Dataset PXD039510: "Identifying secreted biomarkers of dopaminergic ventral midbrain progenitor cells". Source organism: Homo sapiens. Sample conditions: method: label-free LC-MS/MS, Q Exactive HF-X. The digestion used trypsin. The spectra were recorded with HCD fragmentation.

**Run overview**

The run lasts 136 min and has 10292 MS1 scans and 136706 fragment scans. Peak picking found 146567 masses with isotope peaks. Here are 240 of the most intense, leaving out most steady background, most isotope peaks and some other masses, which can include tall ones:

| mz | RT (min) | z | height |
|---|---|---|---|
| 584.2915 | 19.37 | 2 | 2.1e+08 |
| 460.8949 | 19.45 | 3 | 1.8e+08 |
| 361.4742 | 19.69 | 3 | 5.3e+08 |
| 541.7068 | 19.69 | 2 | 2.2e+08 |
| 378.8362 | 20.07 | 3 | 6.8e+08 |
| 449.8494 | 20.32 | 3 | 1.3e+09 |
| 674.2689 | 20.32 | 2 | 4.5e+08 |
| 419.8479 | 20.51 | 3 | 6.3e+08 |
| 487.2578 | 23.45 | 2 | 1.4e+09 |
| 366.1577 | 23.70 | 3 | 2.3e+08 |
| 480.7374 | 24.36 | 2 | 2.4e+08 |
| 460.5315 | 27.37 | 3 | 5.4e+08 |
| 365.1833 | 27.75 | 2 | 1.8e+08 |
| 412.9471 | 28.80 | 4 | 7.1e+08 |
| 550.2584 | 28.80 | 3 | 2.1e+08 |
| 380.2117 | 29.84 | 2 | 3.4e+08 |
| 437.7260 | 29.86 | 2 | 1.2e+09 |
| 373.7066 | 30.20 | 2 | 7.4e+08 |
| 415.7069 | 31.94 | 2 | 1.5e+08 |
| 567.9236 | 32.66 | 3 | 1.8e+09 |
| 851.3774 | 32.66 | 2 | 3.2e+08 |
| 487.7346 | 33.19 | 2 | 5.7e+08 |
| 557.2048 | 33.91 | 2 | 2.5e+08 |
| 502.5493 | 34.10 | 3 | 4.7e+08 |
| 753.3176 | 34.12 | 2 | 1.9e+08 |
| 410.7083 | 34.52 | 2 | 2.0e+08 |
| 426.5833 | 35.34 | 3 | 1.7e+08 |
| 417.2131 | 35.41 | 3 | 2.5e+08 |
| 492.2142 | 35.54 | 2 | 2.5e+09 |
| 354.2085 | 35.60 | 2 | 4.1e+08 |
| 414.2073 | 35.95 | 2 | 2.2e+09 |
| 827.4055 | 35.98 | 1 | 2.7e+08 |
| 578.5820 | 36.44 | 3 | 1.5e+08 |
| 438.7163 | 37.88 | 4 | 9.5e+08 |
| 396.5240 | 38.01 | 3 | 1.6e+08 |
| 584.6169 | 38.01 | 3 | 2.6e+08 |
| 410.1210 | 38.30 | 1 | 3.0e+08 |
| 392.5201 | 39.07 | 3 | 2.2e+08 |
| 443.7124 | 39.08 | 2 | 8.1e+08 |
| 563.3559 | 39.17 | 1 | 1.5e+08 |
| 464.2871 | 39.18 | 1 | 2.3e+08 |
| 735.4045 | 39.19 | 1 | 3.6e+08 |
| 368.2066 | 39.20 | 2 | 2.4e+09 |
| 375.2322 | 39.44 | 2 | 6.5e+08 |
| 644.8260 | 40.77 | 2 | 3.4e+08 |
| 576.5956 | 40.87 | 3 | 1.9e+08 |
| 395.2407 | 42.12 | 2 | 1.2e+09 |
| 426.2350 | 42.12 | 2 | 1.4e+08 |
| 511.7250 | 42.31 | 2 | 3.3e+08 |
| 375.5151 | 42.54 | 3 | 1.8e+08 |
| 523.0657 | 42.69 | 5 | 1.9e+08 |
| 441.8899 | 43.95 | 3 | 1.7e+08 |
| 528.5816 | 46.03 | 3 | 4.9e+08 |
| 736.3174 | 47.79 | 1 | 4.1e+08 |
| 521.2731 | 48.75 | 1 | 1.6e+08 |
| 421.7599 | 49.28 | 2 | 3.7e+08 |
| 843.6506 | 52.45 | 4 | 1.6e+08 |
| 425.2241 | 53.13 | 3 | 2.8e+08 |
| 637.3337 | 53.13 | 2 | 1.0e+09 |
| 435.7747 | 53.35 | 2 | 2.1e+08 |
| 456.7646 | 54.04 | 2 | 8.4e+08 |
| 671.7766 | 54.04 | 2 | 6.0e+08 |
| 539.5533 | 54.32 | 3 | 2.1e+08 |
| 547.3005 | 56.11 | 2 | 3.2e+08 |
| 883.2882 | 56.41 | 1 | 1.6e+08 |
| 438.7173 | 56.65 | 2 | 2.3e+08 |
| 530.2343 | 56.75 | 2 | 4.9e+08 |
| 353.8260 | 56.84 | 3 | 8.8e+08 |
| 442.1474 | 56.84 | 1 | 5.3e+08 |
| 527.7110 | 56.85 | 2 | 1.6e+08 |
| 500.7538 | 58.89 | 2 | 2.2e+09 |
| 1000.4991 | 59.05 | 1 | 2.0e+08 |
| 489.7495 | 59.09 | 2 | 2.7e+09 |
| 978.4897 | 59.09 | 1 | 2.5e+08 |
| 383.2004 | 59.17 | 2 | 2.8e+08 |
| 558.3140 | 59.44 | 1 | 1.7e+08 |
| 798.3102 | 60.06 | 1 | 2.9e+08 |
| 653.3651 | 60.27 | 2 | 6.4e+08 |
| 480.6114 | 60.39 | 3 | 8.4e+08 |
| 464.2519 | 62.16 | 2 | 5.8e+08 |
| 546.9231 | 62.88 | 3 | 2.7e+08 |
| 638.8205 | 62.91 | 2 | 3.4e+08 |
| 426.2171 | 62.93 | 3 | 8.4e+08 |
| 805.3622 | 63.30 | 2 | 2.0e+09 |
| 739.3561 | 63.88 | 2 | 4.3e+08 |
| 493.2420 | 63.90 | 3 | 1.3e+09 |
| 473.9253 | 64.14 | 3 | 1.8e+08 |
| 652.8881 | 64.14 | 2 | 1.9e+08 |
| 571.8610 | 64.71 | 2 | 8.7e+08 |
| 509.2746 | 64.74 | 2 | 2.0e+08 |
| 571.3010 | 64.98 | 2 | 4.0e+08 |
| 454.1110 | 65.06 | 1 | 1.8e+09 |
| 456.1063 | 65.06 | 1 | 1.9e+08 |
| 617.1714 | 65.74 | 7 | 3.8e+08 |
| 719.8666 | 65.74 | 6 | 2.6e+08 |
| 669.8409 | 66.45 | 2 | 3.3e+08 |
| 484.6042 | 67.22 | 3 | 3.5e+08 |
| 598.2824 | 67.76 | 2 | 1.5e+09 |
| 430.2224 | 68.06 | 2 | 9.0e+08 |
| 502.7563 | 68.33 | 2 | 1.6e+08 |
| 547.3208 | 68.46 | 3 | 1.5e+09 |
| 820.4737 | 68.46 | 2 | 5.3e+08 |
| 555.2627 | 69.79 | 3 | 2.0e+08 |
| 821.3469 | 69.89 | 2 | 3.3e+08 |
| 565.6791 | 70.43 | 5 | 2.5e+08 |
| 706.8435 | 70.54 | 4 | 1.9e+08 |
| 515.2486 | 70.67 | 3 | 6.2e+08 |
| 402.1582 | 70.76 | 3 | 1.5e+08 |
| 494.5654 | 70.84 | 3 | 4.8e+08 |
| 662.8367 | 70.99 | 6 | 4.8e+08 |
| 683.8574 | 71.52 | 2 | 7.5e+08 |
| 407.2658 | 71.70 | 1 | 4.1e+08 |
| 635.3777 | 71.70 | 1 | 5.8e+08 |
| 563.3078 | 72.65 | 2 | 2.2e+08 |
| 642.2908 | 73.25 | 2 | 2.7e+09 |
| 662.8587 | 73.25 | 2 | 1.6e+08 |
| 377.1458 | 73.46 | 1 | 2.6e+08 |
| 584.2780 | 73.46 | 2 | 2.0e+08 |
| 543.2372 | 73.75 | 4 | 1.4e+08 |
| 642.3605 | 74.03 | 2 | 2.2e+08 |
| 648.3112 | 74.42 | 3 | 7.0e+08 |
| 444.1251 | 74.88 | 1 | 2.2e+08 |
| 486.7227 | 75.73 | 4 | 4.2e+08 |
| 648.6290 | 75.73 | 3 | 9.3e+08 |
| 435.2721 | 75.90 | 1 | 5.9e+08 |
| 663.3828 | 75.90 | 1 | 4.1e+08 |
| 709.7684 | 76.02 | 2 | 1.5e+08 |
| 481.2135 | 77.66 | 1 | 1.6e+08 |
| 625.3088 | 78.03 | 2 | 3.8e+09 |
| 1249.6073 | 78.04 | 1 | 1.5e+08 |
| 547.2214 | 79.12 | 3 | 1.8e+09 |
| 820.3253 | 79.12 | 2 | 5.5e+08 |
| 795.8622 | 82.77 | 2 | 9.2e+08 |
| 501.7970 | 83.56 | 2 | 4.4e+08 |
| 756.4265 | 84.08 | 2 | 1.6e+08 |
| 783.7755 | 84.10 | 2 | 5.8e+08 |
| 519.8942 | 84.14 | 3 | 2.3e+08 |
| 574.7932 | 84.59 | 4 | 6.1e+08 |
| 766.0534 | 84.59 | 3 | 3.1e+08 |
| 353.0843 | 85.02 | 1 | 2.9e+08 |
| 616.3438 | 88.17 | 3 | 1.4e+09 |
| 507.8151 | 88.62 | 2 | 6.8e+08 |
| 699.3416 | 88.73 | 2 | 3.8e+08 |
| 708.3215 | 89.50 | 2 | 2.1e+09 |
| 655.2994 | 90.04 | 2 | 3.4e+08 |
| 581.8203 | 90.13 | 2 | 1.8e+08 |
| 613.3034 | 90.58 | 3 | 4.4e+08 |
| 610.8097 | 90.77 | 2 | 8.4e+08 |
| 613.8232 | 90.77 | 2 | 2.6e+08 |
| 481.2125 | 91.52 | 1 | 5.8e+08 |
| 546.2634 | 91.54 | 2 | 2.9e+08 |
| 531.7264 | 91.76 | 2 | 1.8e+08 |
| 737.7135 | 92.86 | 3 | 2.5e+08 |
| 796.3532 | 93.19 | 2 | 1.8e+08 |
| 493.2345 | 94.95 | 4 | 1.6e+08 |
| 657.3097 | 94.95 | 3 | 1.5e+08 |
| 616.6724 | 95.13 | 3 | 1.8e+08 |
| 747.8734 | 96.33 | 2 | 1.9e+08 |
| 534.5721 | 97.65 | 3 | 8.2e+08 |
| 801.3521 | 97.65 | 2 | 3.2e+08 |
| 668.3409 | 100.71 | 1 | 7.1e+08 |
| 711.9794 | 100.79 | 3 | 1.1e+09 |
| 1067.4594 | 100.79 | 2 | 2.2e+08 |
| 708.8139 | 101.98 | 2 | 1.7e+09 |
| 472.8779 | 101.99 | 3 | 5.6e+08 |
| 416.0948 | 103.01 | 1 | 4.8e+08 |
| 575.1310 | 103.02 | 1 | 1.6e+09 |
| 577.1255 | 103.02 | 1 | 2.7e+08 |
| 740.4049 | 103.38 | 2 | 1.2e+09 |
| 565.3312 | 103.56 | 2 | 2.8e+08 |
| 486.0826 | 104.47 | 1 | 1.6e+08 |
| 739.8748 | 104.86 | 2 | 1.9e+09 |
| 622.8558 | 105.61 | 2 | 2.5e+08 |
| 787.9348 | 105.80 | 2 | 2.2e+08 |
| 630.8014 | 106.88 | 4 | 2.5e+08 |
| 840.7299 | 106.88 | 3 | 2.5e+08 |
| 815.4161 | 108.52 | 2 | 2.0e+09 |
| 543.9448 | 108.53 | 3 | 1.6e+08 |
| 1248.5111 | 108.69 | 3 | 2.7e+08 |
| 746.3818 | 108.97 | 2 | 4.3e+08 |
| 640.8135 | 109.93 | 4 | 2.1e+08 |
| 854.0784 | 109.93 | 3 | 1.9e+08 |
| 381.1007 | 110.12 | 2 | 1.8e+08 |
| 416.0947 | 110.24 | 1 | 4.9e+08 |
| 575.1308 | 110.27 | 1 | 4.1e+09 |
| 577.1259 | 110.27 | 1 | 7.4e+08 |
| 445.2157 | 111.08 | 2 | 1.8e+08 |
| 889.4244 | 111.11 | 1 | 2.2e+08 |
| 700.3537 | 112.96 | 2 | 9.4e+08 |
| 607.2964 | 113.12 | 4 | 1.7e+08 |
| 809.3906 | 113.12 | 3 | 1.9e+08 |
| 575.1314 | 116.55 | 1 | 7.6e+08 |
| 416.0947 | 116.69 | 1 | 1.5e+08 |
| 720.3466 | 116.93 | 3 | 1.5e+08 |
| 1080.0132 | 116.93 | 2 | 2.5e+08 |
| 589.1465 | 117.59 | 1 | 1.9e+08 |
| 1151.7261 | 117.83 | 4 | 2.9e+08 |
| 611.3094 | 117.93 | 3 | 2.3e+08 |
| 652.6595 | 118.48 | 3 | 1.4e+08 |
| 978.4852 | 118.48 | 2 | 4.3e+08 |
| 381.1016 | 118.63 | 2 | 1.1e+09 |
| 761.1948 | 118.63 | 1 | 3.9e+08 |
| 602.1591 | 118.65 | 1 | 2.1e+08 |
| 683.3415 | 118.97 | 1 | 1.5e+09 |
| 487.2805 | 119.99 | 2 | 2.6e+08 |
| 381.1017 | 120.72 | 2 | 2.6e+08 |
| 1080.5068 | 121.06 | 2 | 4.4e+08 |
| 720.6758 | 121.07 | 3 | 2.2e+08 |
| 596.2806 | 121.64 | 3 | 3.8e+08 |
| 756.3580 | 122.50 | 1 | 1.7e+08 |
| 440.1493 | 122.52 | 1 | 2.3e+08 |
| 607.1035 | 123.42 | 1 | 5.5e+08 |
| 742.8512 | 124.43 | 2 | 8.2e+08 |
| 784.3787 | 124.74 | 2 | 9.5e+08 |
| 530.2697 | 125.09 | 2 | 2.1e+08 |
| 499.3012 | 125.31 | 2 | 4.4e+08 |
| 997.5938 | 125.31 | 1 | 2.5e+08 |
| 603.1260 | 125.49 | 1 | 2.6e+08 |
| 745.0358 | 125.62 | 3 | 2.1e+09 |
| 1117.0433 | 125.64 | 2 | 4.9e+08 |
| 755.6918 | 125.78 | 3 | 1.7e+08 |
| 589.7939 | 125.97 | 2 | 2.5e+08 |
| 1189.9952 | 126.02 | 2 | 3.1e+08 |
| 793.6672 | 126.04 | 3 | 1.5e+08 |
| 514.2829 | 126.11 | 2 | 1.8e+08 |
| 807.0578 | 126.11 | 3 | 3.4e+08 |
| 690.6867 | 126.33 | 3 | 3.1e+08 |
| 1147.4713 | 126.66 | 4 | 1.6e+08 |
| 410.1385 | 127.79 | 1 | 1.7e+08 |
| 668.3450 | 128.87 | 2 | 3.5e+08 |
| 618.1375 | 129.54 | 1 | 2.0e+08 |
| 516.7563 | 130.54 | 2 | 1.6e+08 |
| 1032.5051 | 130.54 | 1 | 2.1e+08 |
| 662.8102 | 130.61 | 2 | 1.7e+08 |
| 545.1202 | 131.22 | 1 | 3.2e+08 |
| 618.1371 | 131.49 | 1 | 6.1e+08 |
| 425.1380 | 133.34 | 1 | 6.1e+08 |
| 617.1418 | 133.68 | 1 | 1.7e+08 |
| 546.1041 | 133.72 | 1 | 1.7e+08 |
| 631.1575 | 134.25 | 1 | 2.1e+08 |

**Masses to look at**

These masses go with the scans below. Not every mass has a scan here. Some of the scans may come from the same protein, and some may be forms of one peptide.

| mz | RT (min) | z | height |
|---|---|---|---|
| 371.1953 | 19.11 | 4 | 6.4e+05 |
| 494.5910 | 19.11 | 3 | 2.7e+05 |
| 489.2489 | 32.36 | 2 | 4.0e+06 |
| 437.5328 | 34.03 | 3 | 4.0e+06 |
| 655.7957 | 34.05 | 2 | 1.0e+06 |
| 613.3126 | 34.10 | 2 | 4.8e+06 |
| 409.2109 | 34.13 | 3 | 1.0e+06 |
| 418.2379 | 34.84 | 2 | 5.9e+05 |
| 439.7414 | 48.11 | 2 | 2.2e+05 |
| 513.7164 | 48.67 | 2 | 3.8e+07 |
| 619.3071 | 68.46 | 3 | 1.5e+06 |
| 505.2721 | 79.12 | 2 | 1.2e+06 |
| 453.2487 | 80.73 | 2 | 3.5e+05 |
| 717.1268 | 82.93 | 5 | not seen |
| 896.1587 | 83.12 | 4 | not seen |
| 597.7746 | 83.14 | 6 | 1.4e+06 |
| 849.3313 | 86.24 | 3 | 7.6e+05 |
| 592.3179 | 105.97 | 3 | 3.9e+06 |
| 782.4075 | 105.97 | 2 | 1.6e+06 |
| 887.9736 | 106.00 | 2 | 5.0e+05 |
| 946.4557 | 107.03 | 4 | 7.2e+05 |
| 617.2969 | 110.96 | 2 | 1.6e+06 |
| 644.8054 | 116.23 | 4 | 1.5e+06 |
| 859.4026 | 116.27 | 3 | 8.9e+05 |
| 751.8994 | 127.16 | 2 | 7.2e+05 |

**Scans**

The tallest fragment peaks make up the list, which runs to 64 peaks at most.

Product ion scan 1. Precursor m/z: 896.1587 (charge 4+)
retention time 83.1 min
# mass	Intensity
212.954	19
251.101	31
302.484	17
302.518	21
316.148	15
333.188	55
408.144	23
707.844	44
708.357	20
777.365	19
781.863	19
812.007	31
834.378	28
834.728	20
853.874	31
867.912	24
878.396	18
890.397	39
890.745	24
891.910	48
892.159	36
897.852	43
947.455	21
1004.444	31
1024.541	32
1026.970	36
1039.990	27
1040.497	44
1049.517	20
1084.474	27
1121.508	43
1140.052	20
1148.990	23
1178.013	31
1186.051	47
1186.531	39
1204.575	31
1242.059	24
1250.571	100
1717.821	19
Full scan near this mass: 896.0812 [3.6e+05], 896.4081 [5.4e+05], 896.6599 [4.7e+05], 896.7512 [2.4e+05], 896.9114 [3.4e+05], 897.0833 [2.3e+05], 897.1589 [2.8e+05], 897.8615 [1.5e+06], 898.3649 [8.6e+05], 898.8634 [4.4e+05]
Best hit: GLTEGLHGFHVHEFGDNTAGC[+119.0041]TSAGPHFNPLSR
Confidence in the match: very low, 30%
Interpreted peaks: b13^2 = 707.844, b7 = 708.357, y22^3 = 812.007, precursor-NH3^4 = 891.910, precursor-NH3^4 M+1 = 892.159, y27^3 = 1004.444, y9 = 1024.541, b10 = 1049.517, y20^2 = 1084.474, y21^2 = 1148.990

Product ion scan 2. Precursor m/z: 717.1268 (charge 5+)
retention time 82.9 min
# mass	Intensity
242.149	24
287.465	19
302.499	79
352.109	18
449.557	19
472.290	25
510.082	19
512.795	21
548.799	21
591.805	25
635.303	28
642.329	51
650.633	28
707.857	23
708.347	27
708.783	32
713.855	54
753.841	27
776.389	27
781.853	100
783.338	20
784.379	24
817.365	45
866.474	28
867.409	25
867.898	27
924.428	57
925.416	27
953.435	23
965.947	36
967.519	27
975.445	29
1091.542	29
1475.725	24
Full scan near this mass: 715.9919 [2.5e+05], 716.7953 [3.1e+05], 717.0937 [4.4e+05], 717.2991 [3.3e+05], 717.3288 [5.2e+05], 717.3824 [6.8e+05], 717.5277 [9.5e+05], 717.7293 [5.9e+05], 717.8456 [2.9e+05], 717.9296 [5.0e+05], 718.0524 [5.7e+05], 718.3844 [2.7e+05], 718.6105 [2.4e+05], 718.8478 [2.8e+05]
Best hit: GLTEGLHGFHVHEFGDNTAGC[+119.0041]TSAGPHFNPLSR
Confidence in the match: low, 40%
Interpreted peaks: y4 = 472.290, y11^2 = 591.805, y12^2 = 642.329, b13^2 = 707.857, y14^2 = 781.853, y15^2 = 817.365, b16^2 = 867.409, y16^2 = 867.898, b17^2 = 924.428, b18-H2O^2 = 965.947, y8 = 967.519

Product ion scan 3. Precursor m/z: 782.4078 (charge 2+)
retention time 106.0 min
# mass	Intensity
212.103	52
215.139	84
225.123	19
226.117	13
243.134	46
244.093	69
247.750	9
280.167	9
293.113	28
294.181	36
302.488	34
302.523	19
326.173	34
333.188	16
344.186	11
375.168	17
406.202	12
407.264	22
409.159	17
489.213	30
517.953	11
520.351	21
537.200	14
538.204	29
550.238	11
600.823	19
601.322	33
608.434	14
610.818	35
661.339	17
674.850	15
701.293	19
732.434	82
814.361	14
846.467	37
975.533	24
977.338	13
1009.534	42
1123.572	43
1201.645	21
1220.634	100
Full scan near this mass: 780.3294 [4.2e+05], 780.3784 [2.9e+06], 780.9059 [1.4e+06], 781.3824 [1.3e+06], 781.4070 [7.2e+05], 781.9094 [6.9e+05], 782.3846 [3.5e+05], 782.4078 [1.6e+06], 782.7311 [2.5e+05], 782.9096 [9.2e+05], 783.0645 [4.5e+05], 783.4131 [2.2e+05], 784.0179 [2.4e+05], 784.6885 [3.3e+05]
Best hit: ELTPNYNPDIIFK
Confidence in the match: high, 99%
Interpreted peaks: int PN = 212.103, a2 = 215.139, b2-H2O = 225.123, b2 = 243.134, y2 = 294.181, b3-H2O = 326.173, b3 = 344.186, int PNY = 375.168, y3 = 407.264, int PNYN = 489.213, y4 = 520.351, y10^2 = 610.818, y11^2 = 661.339, int PNYNPD = 701.293, y6 = 732.434, b7-H2O = 814.361, y7 = 846.467, y8 = 1009.534, y9 = 1123.572, y10 = 1220.634

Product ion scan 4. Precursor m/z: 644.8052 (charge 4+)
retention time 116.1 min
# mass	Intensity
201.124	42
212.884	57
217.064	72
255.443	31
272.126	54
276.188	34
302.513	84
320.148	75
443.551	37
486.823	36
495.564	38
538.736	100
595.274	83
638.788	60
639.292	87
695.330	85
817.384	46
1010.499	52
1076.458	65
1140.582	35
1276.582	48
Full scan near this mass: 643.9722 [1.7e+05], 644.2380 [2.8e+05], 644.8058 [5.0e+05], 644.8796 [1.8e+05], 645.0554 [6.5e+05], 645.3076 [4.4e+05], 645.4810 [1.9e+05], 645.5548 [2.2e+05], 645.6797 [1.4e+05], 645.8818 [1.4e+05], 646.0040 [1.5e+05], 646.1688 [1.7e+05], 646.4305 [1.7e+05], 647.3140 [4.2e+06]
Best hit: DGVADVSIEDSVISLSGDHC[+119.0041]IIGR
Confidence in the match: very low, 35%
Interpreted peaks: int SI = 201.124, b3 = 272.126, y9^2 = 538.736, y10^2 = 595.274, y11^2 = 638.788, y11^2 M+1 = 639.292, y12^2 = 695.330, y6 = 817.384, y9 = 1076.458, y11 = 1276.582

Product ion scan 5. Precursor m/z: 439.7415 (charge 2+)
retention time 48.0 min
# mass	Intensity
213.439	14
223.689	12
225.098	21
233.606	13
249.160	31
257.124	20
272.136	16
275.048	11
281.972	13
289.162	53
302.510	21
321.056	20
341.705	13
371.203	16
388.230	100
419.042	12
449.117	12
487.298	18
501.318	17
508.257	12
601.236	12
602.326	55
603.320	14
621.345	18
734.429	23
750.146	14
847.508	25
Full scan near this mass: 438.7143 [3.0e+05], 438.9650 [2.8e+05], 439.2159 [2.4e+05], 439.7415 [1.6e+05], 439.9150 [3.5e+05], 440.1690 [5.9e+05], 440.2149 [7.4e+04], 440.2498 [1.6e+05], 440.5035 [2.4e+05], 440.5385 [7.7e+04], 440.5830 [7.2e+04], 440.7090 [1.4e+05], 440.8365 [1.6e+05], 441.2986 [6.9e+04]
Best hit: YLDVVNR
Confidence in the match: high, 98%
Interpreted peaks: a2 = 249.160, y2-NH3 = 272.136, y2 = 289.162, y3-NH3 = 371.203, y3 = 388.230, y4 = 487.298, y5 = 602.326

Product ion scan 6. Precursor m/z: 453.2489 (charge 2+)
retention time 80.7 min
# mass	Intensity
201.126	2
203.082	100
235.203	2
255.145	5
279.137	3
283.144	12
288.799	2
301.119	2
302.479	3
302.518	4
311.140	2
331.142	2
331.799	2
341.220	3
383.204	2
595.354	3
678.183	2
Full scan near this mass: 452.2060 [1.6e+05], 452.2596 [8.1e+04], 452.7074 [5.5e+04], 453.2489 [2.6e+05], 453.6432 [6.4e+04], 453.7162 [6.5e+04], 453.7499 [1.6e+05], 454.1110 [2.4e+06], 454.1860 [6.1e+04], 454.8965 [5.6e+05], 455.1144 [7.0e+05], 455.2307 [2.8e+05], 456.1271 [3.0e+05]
Best hit: YFVLQVH
Confidence in the match: low, 60%
Interpreted peaks: y2 = 255.145, a2 = 283.144, b2 = 311.140, y3 = 383.204, y5 = 595.354

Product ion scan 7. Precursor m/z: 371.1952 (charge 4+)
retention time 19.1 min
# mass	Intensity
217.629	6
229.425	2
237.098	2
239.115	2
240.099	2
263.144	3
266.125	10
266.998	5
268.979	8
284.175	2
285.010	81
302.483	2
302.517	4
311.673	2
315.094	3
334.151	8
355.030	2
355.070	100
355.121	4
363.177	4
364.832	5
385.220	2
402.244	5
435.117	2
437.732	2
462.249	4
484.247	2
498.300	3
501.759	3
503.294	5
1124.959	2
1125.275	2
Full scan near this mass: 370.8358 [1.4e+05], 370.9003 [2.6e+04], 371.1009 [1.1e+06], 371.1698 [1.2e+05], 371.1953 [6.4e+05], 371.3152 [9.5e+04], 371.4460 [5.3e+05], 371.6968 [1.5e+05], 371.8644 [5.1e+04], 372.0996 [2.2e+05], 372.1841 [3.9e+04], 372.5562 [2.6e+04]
Best hit: GHAPVEQQHITHK
Confidence in the match: fairly high, 90%
Interpreted peaks: b3 = 266.125, y2 = 284.175, b4 = 363.177, y3 = 385.220, y7-NH3^2 = 437.732, b5 = 462.249, y4 = 498.300, y8-H2O^2 = 501.759

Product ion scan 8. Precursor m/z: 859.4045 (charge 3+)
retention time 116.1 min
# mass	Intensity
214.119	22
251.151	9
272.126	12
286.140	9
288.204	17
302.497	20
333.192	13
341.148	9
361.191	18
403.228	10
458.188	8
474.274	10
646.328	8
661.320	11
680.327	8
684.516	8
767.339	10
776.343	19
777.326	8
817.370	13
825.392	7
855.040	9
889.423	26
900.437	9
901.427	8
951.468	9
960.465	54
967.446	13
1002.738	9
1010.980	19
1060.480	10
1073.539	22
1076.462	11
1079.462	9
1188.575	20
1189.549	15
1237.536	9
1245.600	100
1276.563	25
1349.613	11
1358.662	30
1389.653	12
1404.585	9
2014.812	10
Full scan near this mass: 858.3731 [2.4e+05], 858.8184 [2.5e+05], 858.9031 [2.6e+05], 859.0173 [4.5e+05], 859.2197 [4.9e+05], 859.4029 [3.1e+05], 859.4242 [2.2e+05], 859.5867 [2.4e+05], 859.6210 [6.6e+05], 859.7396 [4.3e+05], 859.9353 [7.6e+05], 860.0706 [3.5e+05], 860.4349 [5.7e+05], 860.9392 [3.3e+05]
Best hit: DGVADVSIEDSVISLSGDHC[+119.0041]IIGR
Confidence in the match: very low, 35%
Interpreted peaks: b3 = 272.126, b5 = 458.188, y5 = 680.327, y6 = 817.370, y16-H2O^2 = 901.427, y9 = 1076.462, y10 = 1189.549, y11 = 1276.563, y12 = 1389.653

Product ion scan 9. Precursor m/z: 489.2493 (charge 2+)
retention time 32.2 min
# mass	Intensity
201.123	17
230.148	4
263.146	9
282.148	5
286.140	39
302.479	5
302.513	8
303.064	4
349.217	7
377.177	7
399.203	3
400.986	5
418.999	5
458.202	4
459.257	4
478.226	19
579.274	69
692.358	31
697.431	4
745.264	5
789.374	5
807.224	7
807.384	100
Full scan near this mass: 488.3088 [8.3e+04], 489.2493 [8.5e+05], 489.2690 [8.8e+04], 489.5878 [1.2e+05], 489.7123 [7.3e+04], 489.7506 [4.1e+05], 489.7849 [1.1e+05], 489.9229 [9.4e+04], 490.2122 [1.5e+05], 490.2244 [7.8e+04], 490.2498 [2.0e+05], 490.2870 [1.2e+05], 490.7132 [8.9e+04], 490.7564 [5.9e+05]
Best hit: AVDITTSDR
Confidence in the match: high, 99%
Interpreted peaks: b3 = 286.140, y3 = 377.177, y4 = 478.226, y5 = 579.274, y6 = 692.358, y7-H2O = 789.374, y7 = 807.384

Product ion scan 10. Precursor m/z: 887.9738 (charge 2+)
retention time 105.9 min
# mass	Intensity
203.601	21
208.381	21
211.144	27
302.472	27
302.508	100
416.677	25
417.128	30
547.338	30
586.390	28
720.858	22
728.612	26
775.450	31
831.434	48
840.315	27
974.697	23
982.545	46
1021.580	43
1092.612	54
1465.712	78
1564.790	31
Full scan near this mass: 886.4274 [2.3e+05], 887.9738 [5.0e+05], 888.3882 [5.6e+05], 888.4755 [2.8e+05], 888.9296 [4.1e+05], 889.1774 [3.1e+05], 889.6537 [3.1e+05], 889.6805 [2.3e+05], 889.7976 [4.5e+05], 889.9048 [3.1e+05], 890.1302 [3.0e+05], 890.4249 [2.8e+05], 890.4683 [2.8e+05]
Best hit: IPVDEEAFVIDFKPR
Confidence in the match: high, 99%
Interpreted peaks: b2 = 211.144, y4 = 547.338, y6 = 775.450, y14^2 = 831.434, y8 = 1021.580, y9 = 1092.612, y12 = 1465.712, y13 = 1564.790

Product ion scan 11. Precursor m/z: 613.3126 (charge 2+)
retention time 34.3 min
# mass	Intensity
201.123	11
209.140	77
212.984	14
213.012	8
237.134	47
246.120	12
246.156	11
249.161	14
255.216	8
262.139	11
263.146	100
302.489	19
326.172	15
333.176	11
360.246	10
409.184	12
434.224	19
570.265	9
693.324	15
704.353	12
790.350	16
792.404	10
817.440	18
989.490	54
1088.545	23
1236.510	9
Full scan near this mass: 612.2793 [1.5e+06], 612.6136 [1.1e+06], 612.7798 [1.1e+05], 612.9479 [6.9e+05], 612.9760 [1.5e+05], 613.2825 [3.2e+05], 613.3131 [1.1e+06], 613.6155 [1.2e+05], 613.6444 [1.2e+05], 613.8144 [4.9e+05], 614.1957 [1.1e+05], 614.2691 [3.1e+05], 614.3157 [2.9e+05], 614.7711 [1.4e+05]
Best hit: HVGDLGNVTADK
Confidence in the match: high, 99%
Interpreted peaks: int VT = 201.123, a2 = 209.140, b2 = 237.134, y2 = 262.139, y3 = 333.176, b4 = 409.184, y4 = 434.224, b7 = 693.324, y7 = 704.353, b8 = 792.404, y8 = 817.440, y10 = 989.490, y11 = 1088.545

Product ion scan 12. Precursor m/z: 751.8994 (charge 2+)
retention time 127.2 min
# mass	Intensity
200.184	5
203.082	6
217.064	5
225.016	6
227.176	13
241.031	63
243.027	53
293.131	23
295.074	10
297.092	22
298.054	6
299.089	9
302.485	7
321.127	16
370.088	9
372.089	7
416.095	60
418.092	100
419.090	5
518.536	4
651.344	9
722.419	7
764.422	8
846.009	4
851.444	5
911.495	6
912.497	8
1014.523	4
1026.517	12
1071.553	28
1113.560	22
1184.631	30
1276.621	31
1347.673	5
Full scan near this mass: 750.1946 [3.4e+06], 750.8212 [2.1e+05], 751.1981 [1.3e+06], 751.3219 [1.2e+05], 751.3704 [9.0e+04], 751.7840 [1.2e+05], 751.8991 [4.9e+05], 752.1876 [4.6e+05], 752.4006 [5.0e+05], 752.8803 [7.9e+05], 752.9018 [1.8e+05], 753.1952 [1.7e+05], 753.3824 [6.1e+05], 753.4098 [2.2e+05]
Best hit: LLYSDFLTFLDR
Confidence in the match: high, 99%
Interpreted peaks: b2 = 227.176, y5 = 651.344, y6 = 764.422, y7 = 911.495, y8 = 1026.517, y9 = 1113.560, y10 = 1276.621

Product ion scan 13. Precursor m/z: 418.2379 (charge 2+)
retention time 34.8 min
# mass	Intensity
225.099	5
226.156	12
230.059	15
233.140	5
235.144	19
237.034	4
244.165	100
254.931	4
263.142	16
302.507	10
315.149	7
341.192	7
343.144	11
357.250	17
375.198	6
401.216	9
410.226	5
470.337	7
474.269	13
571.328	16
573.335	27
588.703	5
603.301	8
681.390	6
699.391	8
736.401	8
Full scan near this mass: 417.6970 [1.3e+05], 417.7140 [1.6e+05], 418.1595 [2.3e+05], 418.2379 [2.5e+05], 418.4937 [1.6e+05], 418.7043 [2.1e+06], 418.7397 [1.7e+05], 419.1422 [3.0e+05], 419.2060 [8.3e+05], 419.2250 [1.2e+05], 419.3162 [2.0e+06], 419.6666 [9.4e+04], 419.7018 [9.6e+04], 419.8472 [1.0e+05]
Best hit: VYVVAER
Confidence in the match: high, 98%
Interpreted peaks: a2 = 235.144, b2 = 263.142, y3 = 375.198, y4 = 474.269, y5 = 573.335, y6 = 736.401

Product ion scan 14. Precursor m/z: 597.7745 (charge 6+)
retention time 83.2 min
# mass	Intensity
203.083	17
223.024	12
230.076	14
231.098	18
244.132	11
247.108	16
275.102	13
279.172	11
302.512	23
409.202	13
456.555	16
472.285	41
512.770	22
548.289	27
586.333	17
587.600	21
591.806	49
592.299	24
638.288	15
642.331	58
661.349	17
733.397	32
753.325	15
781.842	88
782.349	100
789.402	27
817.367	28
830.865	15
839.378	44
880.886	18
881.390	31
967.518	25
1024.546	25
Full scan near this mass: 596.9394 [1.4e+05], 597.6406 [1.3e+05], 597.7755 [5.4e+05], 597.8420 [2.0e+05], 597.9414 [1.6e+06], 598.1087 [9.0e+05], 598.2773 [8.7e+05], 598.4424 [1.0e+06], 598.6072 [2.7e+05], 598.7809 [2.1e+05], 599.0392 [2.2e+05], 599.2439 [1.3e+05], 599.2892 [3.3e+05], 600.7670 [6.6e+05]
Best hit: GLTEGLHGFHVHEFGDNTAGC[+119.0041]TSAGPHFNPLSR
Confidence in the match: low, 40%
Interpreted peaks: int DN = 230.076, int TE = 231.098, y4 = 472.285, y9^2 = 512.770, y10^2 = 548.289, y5 = 586.333, y11^2 = 591.806, y12^2 = 642.331, y6 = 733.397, y13^2 = 753.325, y14^2 = 781.842, y14^2 M+1 = 782.349, y15^2 = 817.367, y8 = 967.518, y9 = 1024.546

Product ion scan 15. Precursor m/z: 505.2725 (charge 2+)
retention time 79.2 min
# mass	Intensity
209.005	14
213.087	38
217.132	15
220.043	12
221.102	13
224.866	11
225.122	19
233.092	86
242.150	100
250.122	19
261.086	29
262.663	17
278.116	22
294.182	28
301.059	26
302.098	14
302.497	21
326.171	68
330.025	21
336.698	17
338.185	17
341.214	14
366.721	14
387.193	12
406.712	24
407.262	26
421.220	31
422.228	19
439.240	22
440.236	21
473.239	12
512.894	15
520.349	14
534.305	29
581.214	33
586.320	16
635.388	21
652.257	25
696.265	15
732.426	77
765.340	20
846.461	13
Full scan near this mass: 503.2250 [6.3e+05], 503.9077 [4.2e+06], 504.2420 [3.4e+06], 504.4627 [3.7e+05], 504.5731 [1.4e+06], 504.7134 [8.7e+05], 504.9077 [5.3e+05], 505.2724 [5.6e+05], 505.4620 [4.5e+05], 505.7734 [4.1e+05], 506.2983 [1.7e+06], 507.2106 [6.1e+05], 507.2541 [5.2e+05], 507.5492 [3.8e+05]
Relative to scan 3, the neutral mass is about 554.27 Da lighter. Shared peaks include that scan's y2, y3, y4, y6 and y7.
Best hit: YNPDIIFK
Confidence in the match: high, 99%
Interpreted peaks: a2 = 250.122, b2-NH3 = 261.086, b2 = 278.116, y2 = 294.182, int PDI = 326.171, y6^2 = 366.721, y3 = 407.262, y4 = 520.349, int PDIIF = 586.320, y5 = 635.388, y6 = 732.426, y7 = 846.461

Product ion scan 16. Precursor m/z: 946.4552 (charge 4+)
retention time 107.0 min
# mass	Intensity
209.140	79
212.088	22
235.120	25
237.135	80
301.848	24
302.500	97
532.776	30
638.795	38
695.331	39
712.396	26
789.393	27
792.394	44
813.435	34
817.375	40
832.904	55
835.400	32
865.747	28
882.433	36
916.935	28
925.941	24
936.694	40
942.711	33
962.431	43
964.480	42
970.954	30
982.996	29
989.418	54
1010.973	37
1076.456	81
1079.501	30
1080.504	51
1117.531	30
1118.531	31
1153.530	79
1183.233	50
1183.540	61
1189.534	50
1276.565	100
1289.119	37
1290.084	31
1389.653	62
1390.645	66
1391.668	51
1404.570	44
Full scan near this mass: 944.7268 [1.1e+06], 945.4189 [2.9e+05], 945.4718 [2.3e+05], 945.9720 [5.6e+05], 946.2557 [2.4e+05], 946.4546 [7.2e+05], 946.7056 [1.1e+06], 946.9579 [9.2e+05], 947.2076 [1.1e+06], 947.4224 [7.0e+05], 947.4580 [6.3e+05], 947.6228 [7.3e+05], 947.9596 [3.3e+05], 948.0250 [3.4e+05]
Best hit: HVGDLGNVTADKDGVADVSIEDSVISLSGDHC[+119.0041]IIGR
Confidence in the match: very low, 35%
Interpreted peaks: a2 = 209.140, b2 = 237.135, y11^2 = 638.795, y12^2 = 695.331, b8 = 792.394, y6 = 817.375, b17^2 = 832.904, b18^2 = 882.433, b19-H2O^2 = 916.935, b19^2 = 925.941, b10 = 964.480, y8 = 989.418, y9 = 1076.456, b11 = 1079.501, y20^2 = 1117.531, y10 = 1189.534, y11 = 1276.565, b26-NH3^2 = 1289.119, y12 = 1389.653, y12 M+1 = 1390.645

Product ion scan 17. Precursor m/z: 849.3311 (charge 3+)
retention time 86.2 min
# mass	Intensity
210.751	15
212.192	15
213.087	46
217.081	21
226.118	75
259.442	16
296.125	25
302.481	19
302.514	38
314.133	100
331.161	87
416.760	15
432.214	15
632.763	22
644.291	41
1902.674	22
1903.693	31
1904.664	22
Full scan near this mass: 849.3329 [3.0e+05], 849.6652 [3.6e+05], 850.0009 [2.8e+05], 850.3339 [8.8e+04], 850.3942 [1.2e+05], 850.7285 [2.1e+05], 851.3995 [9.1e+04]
Best hit: unassigned

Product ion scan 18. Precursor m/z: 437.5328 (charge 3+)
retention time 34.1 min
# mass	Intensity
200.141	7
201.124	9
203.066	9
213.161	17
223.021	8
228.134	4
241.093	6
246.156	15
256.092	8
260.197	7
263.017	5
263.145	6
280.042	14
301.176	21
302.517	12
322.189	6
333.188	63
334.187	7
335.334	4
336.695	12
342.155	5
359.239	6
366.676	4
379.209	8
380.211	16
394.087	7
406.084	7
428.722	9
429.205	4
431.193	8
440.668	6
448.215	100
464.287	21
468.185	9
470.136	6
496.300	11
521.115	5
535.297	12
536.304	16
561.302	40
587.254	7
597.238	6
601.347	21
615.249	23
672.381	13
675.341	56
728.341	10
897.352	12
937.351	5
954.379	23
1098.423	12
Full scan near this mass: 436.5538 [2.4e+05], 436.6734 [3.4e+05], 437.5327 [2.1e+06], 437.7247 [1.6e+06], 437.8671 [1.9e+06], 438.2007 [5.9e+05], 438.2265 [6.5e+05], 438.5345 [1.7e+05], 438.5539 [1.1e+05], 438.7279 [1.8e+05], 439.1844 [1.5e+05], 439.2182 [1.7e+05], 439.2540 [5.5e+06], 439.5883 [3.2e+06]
Best hit: VIGSGC[+119.0041]NLDSAR
Confidence in the match: fairly high, 90%
Interpreted peaks: int NL-CO = 200.141, int DS = 203.066, b2 = 213.161, int NL = 228.134, y2 = 246.156, int GC[+119.0041] = 280.042, y3 = 333.188, int GC[+119.0041]N = 394.087, y4-NH3 = 431.193, y7-NH3^2 = 440.668, y4 = 448.215, y5 = 561.302, y6 = 675.341, y7 = 897.352, y8-NH3 = 937.351, y8 = 954.379, y10 = 1098.423

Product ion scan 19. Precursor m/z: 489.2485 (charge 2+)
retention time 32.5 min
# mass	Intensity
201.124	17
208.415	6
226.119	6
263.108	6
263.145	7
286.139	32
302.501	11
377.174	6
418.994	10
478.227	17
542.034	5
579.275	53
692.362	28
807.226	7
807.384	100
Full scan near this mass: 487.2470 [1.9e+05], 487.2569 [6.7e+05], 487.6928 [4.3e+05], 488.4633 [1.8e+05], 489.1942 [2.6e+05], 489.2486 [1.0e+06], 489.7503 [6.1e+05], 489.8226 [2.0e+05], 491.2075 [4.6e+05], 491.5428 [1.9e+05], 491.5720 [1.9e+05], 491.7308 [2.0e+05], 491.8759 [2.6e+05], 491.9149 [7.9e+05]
The same precursor as scan 9 and at about the same time. Shared peaks include that scan's b3, y3, y4, y5, y6 and y7.
Best hit: AVDITTSDR
Confidence in the match: high, 99%
Interpreted peaks: b3 = 286.139, y3 = 377.174, y4 = 478.227, y5 = 579.275, y6 = 692.362, y7 = 807.384

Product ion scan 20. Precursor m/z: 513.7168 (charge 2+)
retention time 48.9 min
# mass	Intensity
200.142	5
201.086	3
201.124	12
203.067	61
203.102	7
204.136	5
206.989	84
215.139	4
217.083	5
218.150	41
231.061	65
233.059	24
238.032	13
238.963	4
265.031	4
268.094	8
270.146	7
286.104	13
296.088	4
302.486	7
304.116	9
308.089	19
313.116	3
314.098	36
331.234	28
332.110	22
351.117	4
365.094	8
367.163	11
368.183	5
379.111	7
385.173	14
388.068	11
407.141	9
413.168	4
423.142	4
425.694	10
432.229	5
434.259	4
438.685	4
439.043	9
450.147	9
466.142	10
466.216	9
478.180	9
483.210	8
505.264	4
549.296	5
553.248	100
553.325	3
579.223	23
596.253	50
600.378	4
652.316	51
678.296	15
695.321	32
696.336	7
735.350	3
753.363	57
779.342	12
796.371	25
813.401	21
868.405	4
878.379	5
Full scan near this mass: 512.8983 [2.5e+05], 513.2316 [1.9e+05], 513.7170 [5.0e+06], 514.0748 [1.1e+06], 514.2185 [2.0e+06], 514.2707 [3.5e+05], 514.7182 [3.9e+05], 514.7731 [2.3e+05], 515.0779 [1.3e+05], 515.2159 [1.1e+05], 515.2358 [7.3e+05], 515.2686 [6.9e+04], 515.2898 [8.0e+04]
Best hit: SESSSTDEGK
Confidence in the match: very low, 30%
Interpreted peaks: y2 = 204.136, b2 = 217.083, b3-H2O = 286.104, b3 = 304.116, b5 = 478.180, b6 = 579.223

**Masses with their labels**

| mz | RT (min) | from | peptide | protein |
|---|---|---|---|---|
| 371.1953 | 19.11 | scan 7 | GHAPVEQQHITHK | CACHD1 |
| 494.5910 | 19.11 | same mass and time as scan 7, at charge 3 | GHAPVEQQHITHK | CACHD1 |
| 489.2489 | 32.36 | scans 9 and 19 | AVDITTSDR | SHH (or a close relative) |
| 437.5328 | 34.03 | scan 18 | VIGSGC[+119.0041]NLDSAR | LDHB (or a close relative) |
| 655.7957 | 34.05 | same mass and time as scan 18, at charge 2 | VIGSGC[+119.0041]NLDSAR | LDHB (or a close relative) |
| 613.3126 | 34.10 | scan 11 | HVGDLGNVTADK | SOD1 |
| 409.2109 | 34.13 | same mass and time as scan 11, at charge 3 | HVGDLGNVTADK | SOD1 |
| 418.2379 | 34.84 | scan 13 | VYVVAER | SHH |
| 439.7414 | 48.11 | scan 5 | YLDVVNR | CACHD1 |
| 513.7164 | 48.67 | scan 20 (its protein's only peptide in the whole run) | SESSSTDEGK (only a guess) | NCKAP5, if the peptide is right (rests on one peptide) |
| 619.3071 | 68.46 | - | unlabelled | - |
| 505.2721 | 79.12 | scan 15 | YNPDIIFK | SHH (or a close relative) |
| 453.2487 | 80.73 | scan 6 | YFVLQVH (uncertain) | PAM, if the peptide is right |
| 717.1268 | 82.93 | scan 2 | GLTEGLHGFHVHEFGDNTAGC[+119.0041]TSAGPHFNPLSR (only a guess) | SOD1, if the peptide is right |
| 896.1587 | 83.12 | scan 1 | GLTEGLHGFHVHEFGDNTAGC[+119.0041]TSAGPHFNPLSR (only a guess) | SOD1, if the peptide is right |
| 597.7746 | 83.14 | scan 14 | GLTEGLHGFHVHEFGDNTAGC[+119.0041]TSAGPHFNPLSR (only a guess) | SOD1, if the peptide is right |
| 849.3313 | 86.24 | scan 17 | unlabelled | - |
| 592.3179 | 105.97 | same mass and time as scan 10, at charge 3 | IPVDEEAFVIDFKPR | PAM |
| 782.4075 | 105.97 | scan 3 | ELTPNYNPDIIFK | SHH (or a close relative) |
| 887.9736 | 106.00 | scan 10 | IPVDEEAFVIDFKPR | PAM |
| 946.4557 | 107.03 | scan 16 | HVGDLGNVTADKDGVADVSIEDSVISLSGDHC[+119.0041]IIGR (only a guess) | SOD1, if the peptide is right |
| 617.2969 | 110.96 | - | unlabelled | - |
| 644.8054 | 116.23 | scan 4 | DGVADVSIEDSVISLSGDHC[+119.0041]IIGR (only a guess) | SOD1, if the peptide is right |
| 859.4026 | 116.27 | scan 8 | DGVADVSIEDSVISLSGDHC[+119.0041]IIGR (only a guess) | SOD1, if the peptide is right |
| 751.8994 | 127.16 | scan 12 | LLYSDFLTFLDR | SHH |

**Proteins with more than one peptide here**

- Scans 3, 9, 12, 13, 15 and 19: 5 peptides of Sonic hedgehog protein (SHH, Q15465). These scans cover residues 75-87, 145-153, 233-244 and 315-321 of its 462 residues. 3 of the peptides could also come from a close relative.
- Scans 5 and 7: 2 peptides of VWFA and cache domain-containing protein 1 (CACHD1, Q5VU97). These scans cover residues 99-105 and 858-870 of its 1274 residues.